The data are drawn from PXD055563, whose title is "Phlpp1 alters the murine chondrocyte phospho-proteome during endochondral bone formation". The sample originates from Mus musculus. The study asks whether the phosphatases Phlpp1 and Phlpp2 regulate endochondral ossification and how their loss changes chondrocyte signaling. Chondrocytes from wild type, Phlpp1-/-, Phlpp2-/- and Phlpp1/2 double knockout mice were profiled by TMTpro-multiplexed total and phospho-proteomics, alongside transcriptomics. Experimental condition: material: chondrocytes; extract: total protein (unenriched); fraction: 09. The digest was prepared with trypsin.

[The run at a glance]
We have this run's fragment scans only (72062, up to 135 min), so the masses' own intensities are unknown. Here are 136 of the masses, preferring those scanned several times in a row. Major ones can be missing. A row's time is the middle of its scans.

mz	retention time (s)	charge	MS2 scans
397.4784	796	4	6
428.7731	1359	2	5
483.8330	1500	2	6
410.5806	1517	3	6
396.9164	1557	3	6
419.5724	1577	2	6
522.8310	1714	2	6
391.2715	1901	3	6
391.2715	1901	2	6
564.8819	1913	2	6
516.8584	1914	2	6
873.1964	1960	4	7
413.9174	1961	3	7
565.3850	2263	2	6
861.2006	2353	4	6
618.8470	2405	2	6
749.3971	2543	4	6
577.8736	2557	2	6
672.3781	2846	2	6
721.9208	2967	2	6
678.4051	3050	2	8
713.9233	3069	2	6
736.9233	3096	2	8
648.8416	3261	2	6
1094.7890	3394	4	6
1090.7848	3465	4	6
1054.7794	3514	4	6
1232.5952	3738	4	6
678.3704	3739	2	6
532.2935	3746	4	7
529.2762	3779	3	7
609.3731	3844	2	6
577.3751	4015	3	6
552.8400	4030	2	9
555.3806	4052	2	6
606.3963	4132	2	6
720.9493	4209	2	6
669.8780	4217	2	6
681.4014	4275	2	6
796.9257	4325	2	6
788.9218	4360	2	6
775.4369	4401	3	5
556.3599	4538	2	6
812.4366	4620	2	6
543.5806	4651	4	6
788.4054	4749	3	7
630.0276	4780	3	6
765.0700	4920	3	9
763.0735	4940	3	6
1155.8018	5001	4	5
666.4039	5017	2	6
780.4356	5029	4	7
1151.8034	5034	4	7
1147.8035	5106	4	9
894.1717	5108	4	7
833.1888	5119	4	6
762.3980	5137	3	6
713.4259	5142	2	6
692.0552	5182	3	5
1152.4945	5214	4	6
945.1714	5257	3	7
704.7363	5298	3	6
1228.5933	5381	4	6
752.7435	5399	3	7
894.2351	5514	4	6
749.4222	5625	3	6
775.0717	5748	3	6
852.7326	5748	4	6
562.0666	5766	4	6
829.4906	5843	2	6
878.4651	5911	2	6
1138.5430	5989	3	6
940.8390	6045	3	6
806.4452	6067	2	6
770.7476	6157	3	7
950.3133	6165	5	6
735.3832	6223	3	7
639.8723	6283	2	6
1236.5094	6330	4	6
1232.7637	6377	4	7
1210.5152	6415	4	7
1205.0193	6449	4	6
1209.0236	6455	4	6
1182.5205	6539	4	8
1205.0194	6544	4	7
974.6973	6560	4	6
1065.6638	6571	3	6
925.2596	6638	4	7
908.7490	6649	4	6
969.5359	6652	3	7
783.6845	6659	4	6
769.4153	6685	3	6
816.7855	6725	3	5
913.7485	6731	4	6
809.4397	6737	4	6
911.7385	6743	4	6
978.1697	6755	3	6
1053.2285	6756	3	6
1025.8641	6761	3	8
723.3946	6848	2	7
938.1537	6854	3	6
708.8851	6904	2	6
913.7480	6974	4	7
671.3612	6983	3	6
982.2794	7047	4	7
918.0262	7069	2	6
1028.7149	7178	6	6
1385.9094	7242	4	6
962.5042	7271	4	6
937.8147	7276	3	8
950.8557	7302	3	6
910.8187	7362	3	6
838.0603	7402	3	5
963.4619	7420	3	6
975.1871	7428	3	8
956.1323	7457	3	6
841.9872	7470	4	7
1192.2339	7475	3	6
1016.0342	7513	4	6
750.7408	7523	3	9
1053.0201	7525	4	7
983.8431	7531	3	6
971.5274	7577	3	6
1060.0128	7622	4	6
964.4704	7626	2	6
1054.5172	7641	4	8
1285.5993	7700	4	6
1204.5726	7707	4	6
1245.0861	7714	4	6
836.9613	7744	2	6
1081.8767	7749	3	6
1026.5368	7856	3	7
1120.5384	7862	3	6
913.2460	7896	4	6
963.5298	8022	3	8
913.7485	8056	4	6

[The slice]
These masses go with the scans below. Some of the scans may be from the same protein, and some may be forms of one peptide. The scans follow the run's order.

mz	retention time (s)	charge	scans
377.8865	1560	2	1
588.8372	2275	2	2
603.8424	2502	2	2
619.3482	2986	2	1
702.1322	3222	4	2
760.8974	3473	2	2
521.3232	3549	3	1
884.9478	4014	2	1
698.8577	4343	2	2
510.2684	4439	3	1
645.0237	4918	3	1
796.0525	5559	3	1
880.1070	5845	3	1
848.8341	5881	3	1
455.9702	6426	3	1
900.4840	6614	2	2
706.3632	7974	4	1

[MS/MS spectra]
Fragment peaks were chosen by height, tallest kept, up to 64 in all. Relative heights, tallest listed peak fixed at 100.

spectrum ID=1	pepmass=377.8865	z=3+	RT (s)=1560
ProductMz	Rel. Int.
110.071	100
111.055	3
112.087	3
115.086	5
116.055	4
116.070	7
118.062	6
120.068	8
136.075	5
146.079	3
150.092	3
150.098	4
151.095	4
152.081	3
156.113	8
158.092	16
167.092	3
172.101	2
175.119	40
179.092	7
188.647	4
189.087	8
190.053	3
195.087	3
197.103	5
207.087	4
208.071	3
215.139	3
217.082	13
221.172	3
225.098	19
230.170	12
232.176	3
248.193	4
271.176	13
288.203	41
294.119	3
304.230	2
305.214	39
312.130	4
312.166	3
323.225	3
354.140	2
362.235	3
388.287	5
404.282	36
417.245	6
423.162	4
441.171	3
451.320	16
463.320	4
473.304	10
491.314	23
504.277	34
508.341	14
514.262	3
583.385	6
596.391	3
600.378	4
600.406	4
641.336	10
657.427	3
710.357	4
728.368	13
Proposed peptides:
#1 [TMTpro]-VSHSELR (confidence 99%)
Interpreted peaks: y1 (175.119) | y2 (288.203) | y3 (417.245) | y4 (504.277) | y5 (641.336) | y6 (728.368) | b1 (404.282) | b2 (491.314) | y1-NH3 (158.092) | y2-NH3 (271.176) | y5-H2O^2 (312.166) | y6-H2O (710.357) | b2-H2O (473.304) | a2 (463.320) | a3 (600.378) | internal SE-CO (189.087) | internal SH-CO (197.103) | internal SH-H2O (207.087) | internal SE (217.082) | internal SH (225.098) | internal SHS-H2O (294.119) | internal SHS (312.130) | internal HSE (354.140) | internal SHSE (441.171) | imm. H (110.071) | imm. R-NH3 (112.087) | whole tag (305.214)

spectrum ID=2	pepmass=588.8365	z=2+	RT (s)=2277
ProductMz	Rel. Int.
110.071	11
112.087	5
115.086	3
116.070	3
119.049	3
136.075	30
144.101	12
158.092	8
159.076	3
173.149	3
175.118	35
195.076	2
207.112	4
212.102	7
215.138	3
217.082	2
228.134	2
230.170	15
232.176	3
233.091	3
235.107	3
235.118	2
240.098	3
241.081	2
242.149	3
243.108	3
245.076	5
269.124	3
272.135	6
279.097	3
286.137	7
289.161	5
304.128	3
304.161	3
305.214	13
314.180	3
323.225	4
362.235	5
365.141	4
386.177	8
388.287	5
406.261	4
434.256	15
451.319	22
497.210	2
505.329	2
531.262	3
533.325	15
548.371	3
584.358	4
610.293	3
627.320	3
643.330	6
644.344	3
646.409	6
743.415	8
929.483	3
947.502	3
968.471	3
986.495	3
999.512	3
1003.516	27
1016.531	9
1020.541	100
Proposed peptides:
#1 [TMTpro]-EVLQNNR (confidence 99%)
Interpreted peaks: y1 (175.118) | y2 (289.161) | y4 (531.262) | y5 (644.344) | y6 (743.415) | b1 (434.256) | b2 (533.325) | b3 (646.409) | y1-NH3 (158.092) | y2-NH3 (272.135) | y3-NH3 (386.177) | y5-NH3 (627.320) | a1 (406.261) | a2 (505.329) | imm. R-NH3 (112.087) | whole tag (305.214)

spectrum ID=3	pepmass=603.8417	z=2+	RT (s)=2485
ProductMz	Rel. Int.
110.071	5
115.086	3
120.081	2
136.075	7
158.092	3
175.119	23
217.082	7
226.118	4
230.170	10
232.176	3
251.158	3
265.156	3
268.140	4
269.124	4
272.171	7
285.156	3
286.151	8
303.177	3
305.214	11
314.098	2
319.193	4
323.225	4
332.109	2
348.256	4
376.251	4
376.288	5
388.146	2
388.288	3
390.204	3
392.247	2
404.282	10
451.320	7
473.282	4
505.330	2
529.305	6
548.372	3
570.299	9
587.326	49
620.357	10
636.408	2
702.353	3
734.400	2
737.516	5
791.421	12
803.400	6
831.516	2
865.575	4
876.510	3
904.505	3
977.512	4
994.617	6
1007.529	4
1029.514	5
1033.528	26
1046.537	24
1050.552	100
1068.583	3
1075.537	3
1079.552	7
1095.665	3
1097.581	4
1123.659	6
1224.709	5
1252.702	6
Proposed peptides:
#1 [TMTpro]-VTDNGLQR (confidence 99%)
Interpreted peaks: y1 (175.119) | y2 (303.177) | y4 (473.282) | y5 (587.326) | y6 (702.353) | y7 (803.400) | b1 (404.282) | b2 (505.330) | b3 (620.357) | b4 (734.400) | b5 (791.421) | b6 (904.505) | y1-NH3 (158.092) | y2-NH3 (286.151) | y5-NH3 (570.299) | a1 (376.288) | a6 (876.510) | internal NGL (285.156) | internal TDNG (388.146) | whole tag (305.214)

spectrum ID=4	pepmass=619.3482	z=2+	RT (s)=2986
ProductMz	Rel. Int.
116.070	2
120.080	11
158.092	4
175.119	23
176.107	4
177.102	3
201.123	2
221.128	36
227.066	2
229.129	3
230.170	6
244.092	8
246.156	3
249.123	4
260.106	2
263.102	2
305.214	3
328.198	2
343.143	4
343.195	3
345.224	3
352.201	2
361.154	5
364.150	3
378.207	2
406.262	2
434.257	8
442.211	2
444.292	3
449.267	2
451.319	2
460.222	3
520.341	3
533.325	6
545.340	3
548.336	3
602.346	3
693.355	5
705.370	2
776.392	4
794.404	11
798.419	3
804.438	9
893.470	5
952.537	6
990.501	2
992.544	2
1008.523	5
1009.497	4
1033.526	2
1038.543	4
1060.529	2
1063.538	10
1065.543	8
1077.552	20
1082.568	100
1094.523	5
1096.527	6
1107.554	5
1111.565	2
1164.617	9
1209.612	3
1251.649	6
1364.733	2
Proposed peptides:
#1 [TMTpro]-EVC[Carbamidomethyl]TVVAR (confidence 99%)
Interpreted peaks: y1 (175.119) | y2 (246.156) | y3 (345.224) | y4 (444.292) | y5 (545.340) | y6 (705.370) | y7 (804.438) | b1 (434.257) | b2 (533.325) | b3 (693.355) | b4 (794.404) | b5 (893.470) | b6 (992.544) | y1-NH3 (158.092) | y2-NH3 (229.129) | y3-NH3 (328.198) | b4-H2O (776.392) | a1 (406.262) | internal VC[Carbamidomethyl]T-H2O (343.143) | internal VC[Carbamidomethyl]T (361.154) | internal VC[Carbamidomethyl]TV (460.222) | whole tag (305.214)

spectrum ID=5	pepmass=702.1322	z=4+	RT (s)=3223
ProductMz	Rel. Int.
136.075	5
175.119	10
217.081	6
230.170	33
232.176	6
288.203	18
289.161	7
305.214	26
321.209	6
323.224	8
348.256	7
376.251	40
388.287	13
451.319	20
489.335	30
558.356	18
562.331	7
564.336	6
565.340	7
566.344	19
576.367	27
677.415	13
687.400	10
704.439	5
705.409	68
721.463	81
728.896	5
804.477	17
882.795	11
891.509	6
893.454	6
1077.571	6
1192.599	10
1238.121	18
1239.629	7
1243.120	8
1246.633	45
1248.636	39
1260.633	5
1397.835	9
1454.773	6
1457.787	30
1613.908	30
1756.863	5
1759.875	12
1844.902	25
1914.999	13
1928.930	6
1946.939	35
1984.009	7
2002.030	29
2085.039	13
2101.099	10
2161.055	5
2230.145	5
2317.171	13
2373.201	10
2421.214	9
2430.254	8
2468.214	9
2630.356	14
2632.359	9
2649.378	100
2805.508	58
Proposed peptides:
#1 [TMTpro]-ALSEVSGEDSEEK[TMTpro]DNRK[TMTpro] (confidence 99%)
Interpreted peaks: y1 (451.319) | y3 (721.463) | y6 (1397.835) | y8 (1613.908) | y11 (1914.999) | y12 (2002.030) | y13 (2101.099) | y14 (2230.145) | y15 (2317.171) | y16 (2430.254) | b1 (376.251) | b2 (489.335) | b3 (576.367) | b4 (705.409) | b5 (804.477) | b6 (891.509) | b8 (1077.571) | b9 (1192.599) | b14 (2085.039) | y3-NH3 (704.439) | y12-H2O (1984.009) | b3-H2O (558.356) | b4-H2O (687.400) | a1 (348.256) | a4 (677.415) | precursor (2805.508) | internal SE (217.081) | whole tag (305.214)

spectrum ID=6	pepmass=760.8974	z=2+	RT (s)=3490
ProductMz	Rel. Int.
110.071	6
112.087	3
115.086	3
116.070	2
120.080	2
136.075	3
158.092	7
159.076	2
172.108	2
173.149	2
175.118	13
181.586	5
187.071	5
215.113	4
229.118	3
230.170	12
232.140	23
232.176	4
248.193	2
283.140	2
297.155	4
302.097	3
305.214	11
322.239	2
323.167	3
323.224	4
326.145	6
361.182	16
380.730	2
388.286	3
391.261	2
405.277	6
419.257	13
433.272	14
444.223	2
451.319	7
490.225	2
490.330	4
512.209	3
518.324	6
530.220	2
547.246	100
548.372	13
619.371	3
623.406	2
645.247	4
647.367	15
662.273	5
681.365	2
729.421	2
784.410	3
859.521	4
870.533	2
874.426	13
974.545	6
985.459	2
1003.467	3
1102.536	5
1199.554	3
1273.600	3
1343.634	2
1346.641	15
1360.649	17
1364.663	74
Proposed peptides:
#1 [TMTpro]-NVELVDGEEGR (confidence 99%)
Interpreted peaks: y1 (175.118) | y2 (232.140) | y3 (361.182) | y4 (490.225) | y5 (547.246) | y6 (662.273) | y8 (874.426) | y9 (1003.467) | y10 (1102.536) | b1 (419.257) | b2 (518.324) | b3 (647.367) | b5 (859.521) | b6 (974.545) | y1-NH3 (158.092) | y2-NH3 (215.113) | y5-NH3 (530.220) | y6-NH3 (645.247) | y9-H2O (985.459) | a1 (391.261) | a2 (490.330) | a3 (619.371) | internal GE-CO (159.076) | internal GE (187.071) | internal VE (229.118) | internal DGE (302.097) | imm. R-NH3 (112.087) | whole tag (305.214)

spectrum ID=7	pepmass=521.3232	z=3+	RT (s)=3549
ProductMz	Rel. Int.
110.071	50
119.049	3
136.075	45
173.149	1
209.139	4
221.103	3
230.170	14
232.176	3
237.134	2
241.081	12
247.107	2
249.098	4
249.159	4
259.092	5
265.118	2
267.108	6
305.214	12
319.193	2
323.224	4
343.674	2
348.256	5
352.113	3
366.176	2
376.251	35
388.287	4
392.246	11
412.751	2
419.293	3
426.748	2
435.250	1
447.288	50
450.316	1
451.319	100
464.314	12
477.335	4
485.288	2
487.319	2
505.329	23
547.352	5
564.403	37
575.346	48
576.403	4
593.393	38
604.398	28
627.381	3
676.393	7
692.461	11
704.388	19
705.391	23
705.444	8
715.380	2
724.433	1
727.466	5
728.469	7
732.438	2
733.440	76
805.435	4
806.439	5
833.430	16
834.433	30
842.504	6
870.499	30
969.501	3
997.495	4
Proposed peptides:
#1 [TMTpro]-SIVEHVAAK[TMTpro] (confidence 99%)
Interpreted peaks: y1 (451.319) | y3 (593.393) | y4 (692.461) | b1 (392.246) | b2 (505.329) | b3 (604.398) | b4 (733.440) | b5 (870.499) | b6^2 (485.288) | b2-H2O (487.319) | b5-H2O^2 (426.748) | a2 (477.335) | a3 (576.403) | a4 (705.444) | a5 (842.504) | internal HV-CO (209.139) | internal HV (237.134) | internal EH-H2O (249.098) | internal EH (267.108) | internal VEH (366.176) | imm. H (110.071) | whole tag (305.214)

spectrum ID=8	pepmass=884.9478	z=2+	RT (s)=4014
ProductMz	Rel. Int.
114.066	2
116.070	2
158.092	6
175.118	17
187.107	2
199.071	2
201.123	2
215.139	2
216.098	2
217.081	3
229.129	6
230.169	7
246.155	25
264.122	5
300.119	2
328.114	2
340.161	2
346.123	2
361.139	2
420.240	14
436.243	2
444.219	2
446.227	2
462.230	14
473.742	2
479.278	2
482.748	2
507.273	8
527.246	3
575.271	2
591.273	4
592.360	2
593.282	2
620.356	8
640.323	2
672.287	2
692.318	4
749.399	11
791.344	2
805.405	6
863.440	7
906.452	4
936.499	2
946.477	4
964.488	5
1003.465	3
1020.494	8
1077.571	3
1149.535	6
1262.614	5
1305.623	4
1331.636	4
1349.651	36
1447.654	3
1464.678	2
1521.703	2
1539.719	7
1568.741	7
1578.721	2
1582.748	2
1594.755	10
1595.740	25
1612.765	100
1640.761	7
Proposed peptides:
#1 [TMTpro]-DSLENTLTESEAR (confidence 99%)
Interpreted peaks: y1 (175.118) | y2 (246.155) | y4 (462.230) | y5 (591.273) | y6 (692.318) | y7 (805.405) | y8 (906.452) | y9 (1020.494) | y10 (1149.535) | y10^2 (575.271) | y11 (1262.614) | y12 (1349.651) | b1 (420.240) | b2 (507.273) | b3 (620.356) | b4 (749.399) | b5 (863.440) | b6 (964.488) | b7 (1077.571) | y1-NH3 (158.092) | y2-NH3 (229.129) | y4-H2O (444.219) | y9-NH3 (1003.465) | y12-H2O (1331.636) | b6-H2O (946.477) | a2 (479.278) | a3 (592.360) | a6 (936.499) | internal ES-H2O (199.071) | internal SL (201.123) | internal TL (215.139) | internal NT (216.098) | internal ES (217.081) | internal ESE-H2O (328.114) | internal ESE (346.123)

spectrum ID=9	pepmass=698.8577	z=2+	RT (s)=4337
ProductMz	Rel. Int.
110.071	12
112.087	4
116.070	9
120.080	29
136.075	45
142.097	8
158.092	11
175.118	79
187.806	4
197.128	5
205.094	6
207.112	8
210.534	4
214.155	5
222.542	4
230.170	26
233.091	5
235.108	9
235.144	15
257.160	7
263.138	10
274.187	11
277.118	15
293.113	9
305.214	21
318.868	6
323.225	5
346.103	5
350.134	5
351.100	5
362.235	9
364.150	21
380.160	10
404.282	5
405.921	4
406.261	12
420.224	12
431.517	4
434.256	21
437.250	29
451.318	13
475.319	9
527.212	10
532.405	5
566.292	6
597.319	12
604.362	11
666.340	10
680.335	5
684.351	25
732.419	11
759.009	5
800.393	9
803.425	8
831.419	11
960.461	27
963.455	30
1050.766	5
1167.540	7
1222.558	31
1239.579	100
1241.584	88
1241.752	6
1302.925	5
Proposed peptides:
#1 [TMTpro]-EYSFEYVR (confidence 99%)
Interpreted peaks: y1 (175.118) | y2 (274.187) | y3 (437.250) | y4 (566.292) | y6 (800.393) | y7 (963.455) | b1 (434.256) | b2 (597.319) | b3 (684.351) | b4 (831.419) | b5 (960.461) | y1-NH3 (158.092) | y2-NH3 (257.160) | y3-NH3 (420.224) | b3-H2O (666.340) | a1 (406.261) | a4 (803.425) | internal SFE (364.150) | internal YSFE (527.212) | imm. R-NH3 (112.087) | imm. F (120.080) | imm. Y (136.075) | whole tag (305.214)

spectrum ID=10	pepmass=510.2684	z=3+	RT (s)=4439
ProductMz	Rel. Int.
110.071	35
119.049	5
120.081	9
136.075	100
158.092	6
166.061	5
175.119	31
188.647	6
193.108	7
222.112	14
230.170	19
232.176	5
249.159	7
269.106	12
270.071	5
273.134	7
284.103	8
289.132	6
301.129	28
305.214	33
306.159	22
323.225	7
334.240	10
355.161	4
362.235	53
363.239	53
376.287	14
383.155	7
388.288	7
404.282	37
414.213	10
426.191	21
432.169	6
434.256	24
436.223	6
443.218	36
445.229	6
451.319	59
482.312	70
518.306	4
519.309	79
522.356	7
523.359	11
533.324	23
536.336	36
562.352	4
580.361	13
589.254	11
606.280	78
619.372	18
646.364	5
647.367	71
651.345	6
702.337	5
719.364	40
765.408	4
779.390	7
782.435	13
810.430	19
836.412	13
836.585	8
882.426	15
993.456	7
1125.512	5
Proposed peptides:
#1 [TMTpro]-VDQYLYHMR (confidence 99%)
Interpreted peaks: y1 (175.119) | y2 (306.159) | y3 (443.218) | y3^2 (222.112) | y4 (606.280) | y5 (719.364) | y6 (882.426) | y8 (1125.512) | b1 (404.282) | b2 (519.309) | b3 (647.367) | b4 (810.430) | y1-NH3 (158.092) | y2-NH3 (289.132) | y3-NH3 (426.191) | y4-NH3 (589.254) | y5-NH3 (702.337) | y7-NH3 (993.456) | a1 (376.287) | a3 (619.372) | a4 (782.435) | internal HM (269.106) | internal YH-CO (273.134) | internal YH (301.129) | internal LYH (414.213) | internal YHM (432.169) | imm. H (110.071) | imm. Y (136.075) | whole tag (305.214)

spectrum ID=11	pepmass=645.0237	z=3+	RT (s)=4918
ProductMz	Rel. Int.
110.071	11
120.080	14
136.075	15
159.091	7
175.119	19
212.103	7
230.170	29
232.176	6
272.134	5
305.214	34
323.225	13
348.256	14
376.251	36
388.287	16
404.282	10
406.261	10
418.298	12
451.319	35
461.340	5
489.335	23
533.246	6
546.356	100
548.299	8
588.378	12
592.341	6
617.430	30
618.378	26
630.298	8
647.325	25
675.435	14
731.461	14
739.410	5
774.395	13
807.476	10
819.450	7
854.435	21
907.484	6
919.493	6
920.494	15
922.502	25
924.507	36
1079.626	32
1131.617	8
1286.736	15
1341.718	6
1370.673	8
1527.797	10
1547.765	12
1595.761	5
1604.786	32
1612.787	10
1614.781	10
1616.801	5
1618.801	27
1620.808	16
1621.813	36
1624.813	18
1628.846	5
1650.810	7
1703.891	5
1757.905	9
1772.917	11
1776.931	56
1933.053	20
Proposed peptides:
#1 [TMTpro]-TWFDK[TMTpro]PNFNR (confidence 99%)
Interpreted peaks: y1 (175.119) | y5 (647.325) | y6 (1079.626) | y8 (1341.718) | y9 (1527.797) | b1 (406.261) | b2 (592.341) | b3 (739.410) | b4 (854.435) | b5 (1286.736) | y2-NH3 (272.134) | y4-NH3 (533.246) | y5-NH3 (630.298) | precursor (1933.053) | imm. F (120.080) | imm. W (159.091) | whole tag (305.214)

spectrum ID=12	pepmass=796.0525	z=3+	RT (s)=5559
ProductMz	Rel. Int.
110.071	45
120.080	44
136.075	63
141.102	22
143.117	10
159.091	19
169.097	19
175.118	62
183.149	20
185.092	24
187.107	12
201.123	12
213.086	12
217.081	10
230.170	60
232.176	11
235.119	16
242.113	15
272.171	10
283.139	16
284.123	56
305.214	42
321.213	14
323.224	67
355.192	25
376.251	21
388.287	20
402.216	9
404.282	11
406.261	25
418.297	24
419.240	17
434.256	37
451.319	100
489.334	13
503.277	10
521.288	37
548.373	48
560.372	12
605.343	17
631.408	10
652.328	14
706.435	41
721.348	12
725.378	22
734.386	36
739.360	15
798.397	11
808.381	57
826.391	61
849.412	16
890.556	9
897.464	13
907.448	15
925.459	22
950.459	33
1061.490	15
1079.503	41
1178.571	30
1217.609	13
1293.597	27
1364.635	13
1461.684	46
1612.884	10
Proposed peptides:
#1 [TMTpro]-ESMSSVPADVETDESVLMR (confidence 99%)
Interpreted peaks: y1 (175.118) | y3 (419.240) | y5 (605.343) | y6 (734.386) | y7 (849.412) | y8 (950.459) | y9 (1079.503) | y10 (1178.571) | y11 (1293.597) | y12 (1364.635) | y13 (1461.684) | b1 (434.256) | b2 (521.288) | b3 (652.328) | b4 (739.360) | b5 (826.391) | b6 (925.459) | y3-NH3 (402.216) | y9-H2O (1061.490) | b2-H2O (503.277) | b4-H2O (721.348) | b5-H2O (808.381) | b6-H2O (907.448) | a1 (406.261) | a5 (798.397) | a6 (897.464) | internal PAD (284.123) | whole tag (305.214)

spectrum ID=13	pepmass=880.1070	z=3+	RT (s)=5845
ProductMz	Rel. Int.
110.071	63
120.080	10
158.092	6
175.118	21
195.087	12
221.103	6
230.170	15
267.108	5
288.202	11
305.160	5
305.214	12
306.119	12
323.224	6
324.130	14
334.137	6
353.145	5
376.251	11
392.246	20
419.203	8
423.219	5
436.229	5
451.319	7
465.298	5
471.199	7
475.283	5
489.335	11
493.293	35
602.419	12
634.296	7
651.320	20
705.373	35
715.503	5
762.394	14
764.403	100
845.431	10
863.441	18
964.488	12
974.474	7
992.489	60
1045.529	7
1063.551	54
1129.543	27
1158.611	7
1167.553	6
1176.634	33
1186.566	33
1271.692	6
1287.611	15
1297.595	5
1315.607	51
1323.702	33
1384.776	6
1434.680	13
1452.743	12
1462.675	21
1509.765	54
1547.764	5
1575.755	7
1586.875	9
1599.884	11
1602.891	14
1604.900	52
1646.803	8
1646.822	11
Proposed peptides:
#1 [TMTpro]-STPDGTEHGEFLALDLGGTNFR (confidence 99%)
Interpreted peaks: y1 (175.118) | y3 (436.229) | y6 (651.320) | y7 (764.403) | y10 (1063.551) | y11 (1176.634) | y12 (1323.702) | y13 (1452.743) | y14 (1509.765) | y15 (1646.822) | b1 (392.246) | b2 (493.293) | b4 (705.373) | b5 (762.394) | b6 (863.441) | b7 (992.489) | b8 (1129.543) | b9 (1186.566) | b10 (1315.607) | b11 (1462.675) | b12 (1575.755) | b13 (1646.803) | y1-NH3 (158.092) | y2-NH3 (305.160) | y3-NH3 (419.203) | y6-NH3 (634.296) | b2-H2O (475.283) | b6-H2O (845.431) | b7-H2O (974.474) | b10-H2O (1297.595) | a2 (465.298) | a7 (964.488) | a10 (1287.611) | a11 (1434.680) | a12 (1547.764) | internal HG (195.087) | internal EH (267.108) | internal EHG-H2O (306.119) | internal EHG (324.130) | internal GEF (334.137) | internal HGEF (471.199) | imm. H (110.071) | imm. F (120.080) | whole tag (305.214)

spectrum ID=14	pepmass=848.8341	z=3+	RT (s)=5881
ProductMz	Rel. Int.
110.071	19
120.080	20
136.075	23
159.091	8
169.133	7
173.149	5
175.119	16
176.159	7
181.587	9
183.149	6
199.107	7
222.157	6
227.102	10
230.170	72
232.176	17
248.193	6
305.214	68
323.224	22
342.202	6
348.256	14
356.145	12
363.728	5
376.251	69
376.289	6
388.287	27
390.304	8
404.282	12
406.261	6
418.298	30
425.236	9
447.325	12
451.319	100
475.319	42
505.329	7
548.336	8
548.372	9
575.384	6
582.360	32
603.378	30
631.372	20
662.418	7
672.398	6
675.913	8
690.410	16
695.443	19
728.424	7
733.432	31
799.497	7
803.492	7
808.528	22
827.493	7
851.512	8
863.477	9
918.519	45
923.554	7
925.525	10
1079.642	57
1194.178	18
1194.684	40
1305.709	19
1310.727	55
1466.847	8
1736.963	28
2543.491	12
Proposed peptides:
#1 [TMTpro]-AVQSLDK[TMTpro]N[Deamidated]GVDLLMK[TMTpro] (confidence 99%)
Interpreted peaks: y1 (451.319) | y2 (582.360) | y3 (695.443) | y4 (808.528) | y5 (923.554) | y7 (1079.642) | b1 (376.251) | b2 (475.319) | b3 (603.378) | b4 (690.410) | b5 (803.492) | b6 (918.519) | b7^2 (675.913) | b8^2 (733.432) | b11 (1736.963) | b12^2 (925.525) | b4-H2O (672.398) | a1 (348.256) | a2 (447.325) | a3 (575.384) | a4 (662.418) | internal DLL (342.202) | internal DK[TMTpro] (548.336) | whole tag (305.214)

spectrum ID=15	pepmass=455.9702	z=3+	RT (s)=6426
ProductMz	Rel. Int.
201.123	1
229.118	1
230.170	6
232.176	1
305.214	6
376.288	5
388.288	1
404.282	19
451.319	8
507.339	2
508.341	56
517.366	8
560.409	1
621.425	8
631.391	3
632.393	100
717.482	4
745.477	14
Proposed peptides:
#1 [TMTpro]-VLDILGK[TMTpro] (confidence 99%)
Interpreted peaks: y1 (451.319) | y2 (508.341) | y3 (621.425) | b1 (404.282) | b2 (517.366) | b3 (632.393) | b4 (745.477) | y4-NH3 (717.482) | a1 (376.288) | internal LD-CO (201.123) | internal LD (229.118) | whole tag (305.214)

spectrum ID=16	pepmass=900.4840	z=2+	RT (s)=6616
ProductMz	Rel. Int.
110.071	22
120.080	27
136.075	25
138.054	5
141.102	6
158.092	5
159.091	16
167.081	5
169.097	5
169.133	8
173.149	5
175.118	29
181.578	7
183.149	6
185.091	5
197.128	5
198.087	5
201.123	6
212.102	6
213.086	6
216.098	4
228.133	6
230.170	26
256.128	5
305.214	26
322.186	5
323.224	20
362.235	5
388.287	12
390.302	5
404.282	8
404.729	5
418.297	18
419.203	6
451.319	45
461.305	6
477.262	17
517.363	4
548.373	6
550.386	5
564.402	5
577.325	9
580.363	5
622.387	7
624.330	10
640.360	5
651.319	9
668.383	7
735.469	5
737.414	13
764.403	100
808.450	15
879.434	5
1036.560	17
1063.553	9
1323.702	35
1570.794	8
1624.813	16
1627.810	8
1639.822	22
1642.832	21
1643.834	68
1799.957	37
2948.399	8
Proposed peptides:
#1 [TMTpro]-GDFLALDLGGTNFR (confidence 99%)
Interpreted peaks: y1 (175.118) | y2 (322.186) | y6 (651.319) | y7 (764.403) | y8 (879.434) | y10 (1063.553) | y12 (1323.702) | b1 (362.235) | b2 (477.262) | b3 (624.330) | b4 (737.414) | b5 (808.450) | b7 (1036.560) | y1-NH3 (158.092) | y3-NH3 (419.203) | precursor (1799.957) | internal GGT-H2O (198.087) | internal GGT (216.098) | internal LGG (228.133) | imm. F (120.080) | whole tag (305.214)

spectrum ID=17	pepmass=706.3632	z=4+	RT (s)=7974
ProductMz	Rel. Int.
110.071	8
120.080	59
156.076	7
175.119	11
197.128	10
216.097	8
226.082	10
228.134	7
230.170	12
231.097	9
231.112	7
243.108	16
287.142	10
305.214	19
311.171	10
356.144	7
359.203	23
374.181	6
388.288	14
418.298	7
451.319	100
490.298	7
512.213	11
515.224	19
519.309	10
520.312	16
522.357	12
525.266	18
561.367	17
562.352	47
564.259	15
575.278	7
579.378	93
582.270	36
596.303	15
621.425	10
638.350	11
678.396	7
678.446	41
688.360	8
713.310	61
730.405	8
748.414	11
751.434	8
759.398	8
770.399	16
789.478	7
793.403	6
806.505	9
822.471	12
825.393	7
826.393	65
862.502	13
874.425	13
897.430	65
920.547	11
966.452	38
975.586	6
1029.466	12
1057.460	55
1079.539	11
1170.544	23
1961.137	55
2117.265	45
Proposed peptides:
#1 [Acetyl]-MIASHMIAC[Carbamidomethyl]LFTELNQNQVQK[TMTpro] (confidence 99%)
Interpreted peaks: y1 (451.319) | y2 (579.378) | y3 (678.446) | y4 (806.505) | y5 (920.547) | b2 (287.142) | b5 (582.270) | b6 (713.310) | b7 (826.393) | b8 (897.430) | b9 (1057.460) | b10 (1170.544) | y2-H2O (561.367) | y2-NH3 (562.352) | y4-NH3 (789.478) | b5-H2O (564.259) | a9 (1029.466) | internal LN (228.134) | internal TE (231.097) | internal NQ (243.108) | imm. H (110.071) | imm. F (120.080) | whole tag (305.214)

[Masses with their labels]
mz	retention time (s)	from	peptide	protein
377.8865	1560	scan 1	[TMTpro]-VSHSELR	Psph
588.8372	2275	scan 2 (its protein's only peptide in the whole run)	[TMTpro]-EVLQNNR	Parp4 (or a close relative) (rests on one peptide)
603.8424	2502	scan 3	[TMTpro]-VTDNGLQR	Hk2
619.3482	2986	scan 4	[TMTpro]-EVC[Carbamidomethyl]TVVAR	Hk2
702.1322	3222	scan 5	[TMTpro]-ALSEVSGEDSEEK[TMTpro]DNRK[TMTpro]	Lrrc8c
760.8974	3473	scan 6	[TMTpro]-NVELVDGEEGR	Hk2
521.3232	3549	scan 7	[TMTpro]-SIVEHVAAK[TMTpro]	Psph
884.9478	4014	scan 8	[TMTpro]-DSLENTLTESEAR	-
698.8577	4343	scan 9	[TMTpro]-EYSFEYVR	Lrrc8c
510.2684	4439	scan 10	[TMTpro]-VDQYLYHMR	Hk2
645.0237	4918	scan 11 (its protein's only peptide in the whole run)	[TMTpro]-TWFDK[TMTpro]PNFNR	Rbm26 (rests on one peptide)
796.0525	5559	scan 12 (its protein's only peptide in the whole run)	[TMTpro]-ESMSSVPADVETDESVLMR	Slbp (rests on one peptide)
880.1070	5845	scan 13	[TMTpro]-STPDGTEHGEFLALDLGGTNFR	Hk2
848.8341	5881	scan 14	[TMTpro]-AVQSLDK[TMTpro]N[Deamidated]GVDLLMK[TMTpro]	Arpc5
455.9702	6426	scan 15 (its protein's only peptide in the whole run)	[TMTpro]-VLDILGK[TMTpro]	Nampt (rests on one peptide)
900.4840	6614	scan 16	[TMTpro]-GDFLALDLGGTNFR	Hk2 (or a close relative)
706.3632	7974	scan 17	[Acetyl]-MIASHMIAC[Carbamidomethyl]LFTELNQNQVQK[TMTpro]	Hk2

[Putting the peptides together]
- Scans 1 and 7: 2 peptides of Phosphoserine phosphatase (Psph, Q99LS3). These scans cover residues 2-8 and 114-122 of its 225 residues.
- Scans 3, 4, 6, 10, 13, 16 and 17: 7 peptides of Hexokinase-2 (Hk2, O08528). These scans cover residues 1-30, 70-91, 97-104, 526-539, 692-702 and 821-828 of its 917 residues. 1 of the peptides could also come from a close relative.
- Scans 5 and 9: 2 peptides of Volume-regulated anion channel subunit LRRC8C (Lrrc8c, Q8R502). These scans cover residues 174-190 and 348-355 of its 803 residues.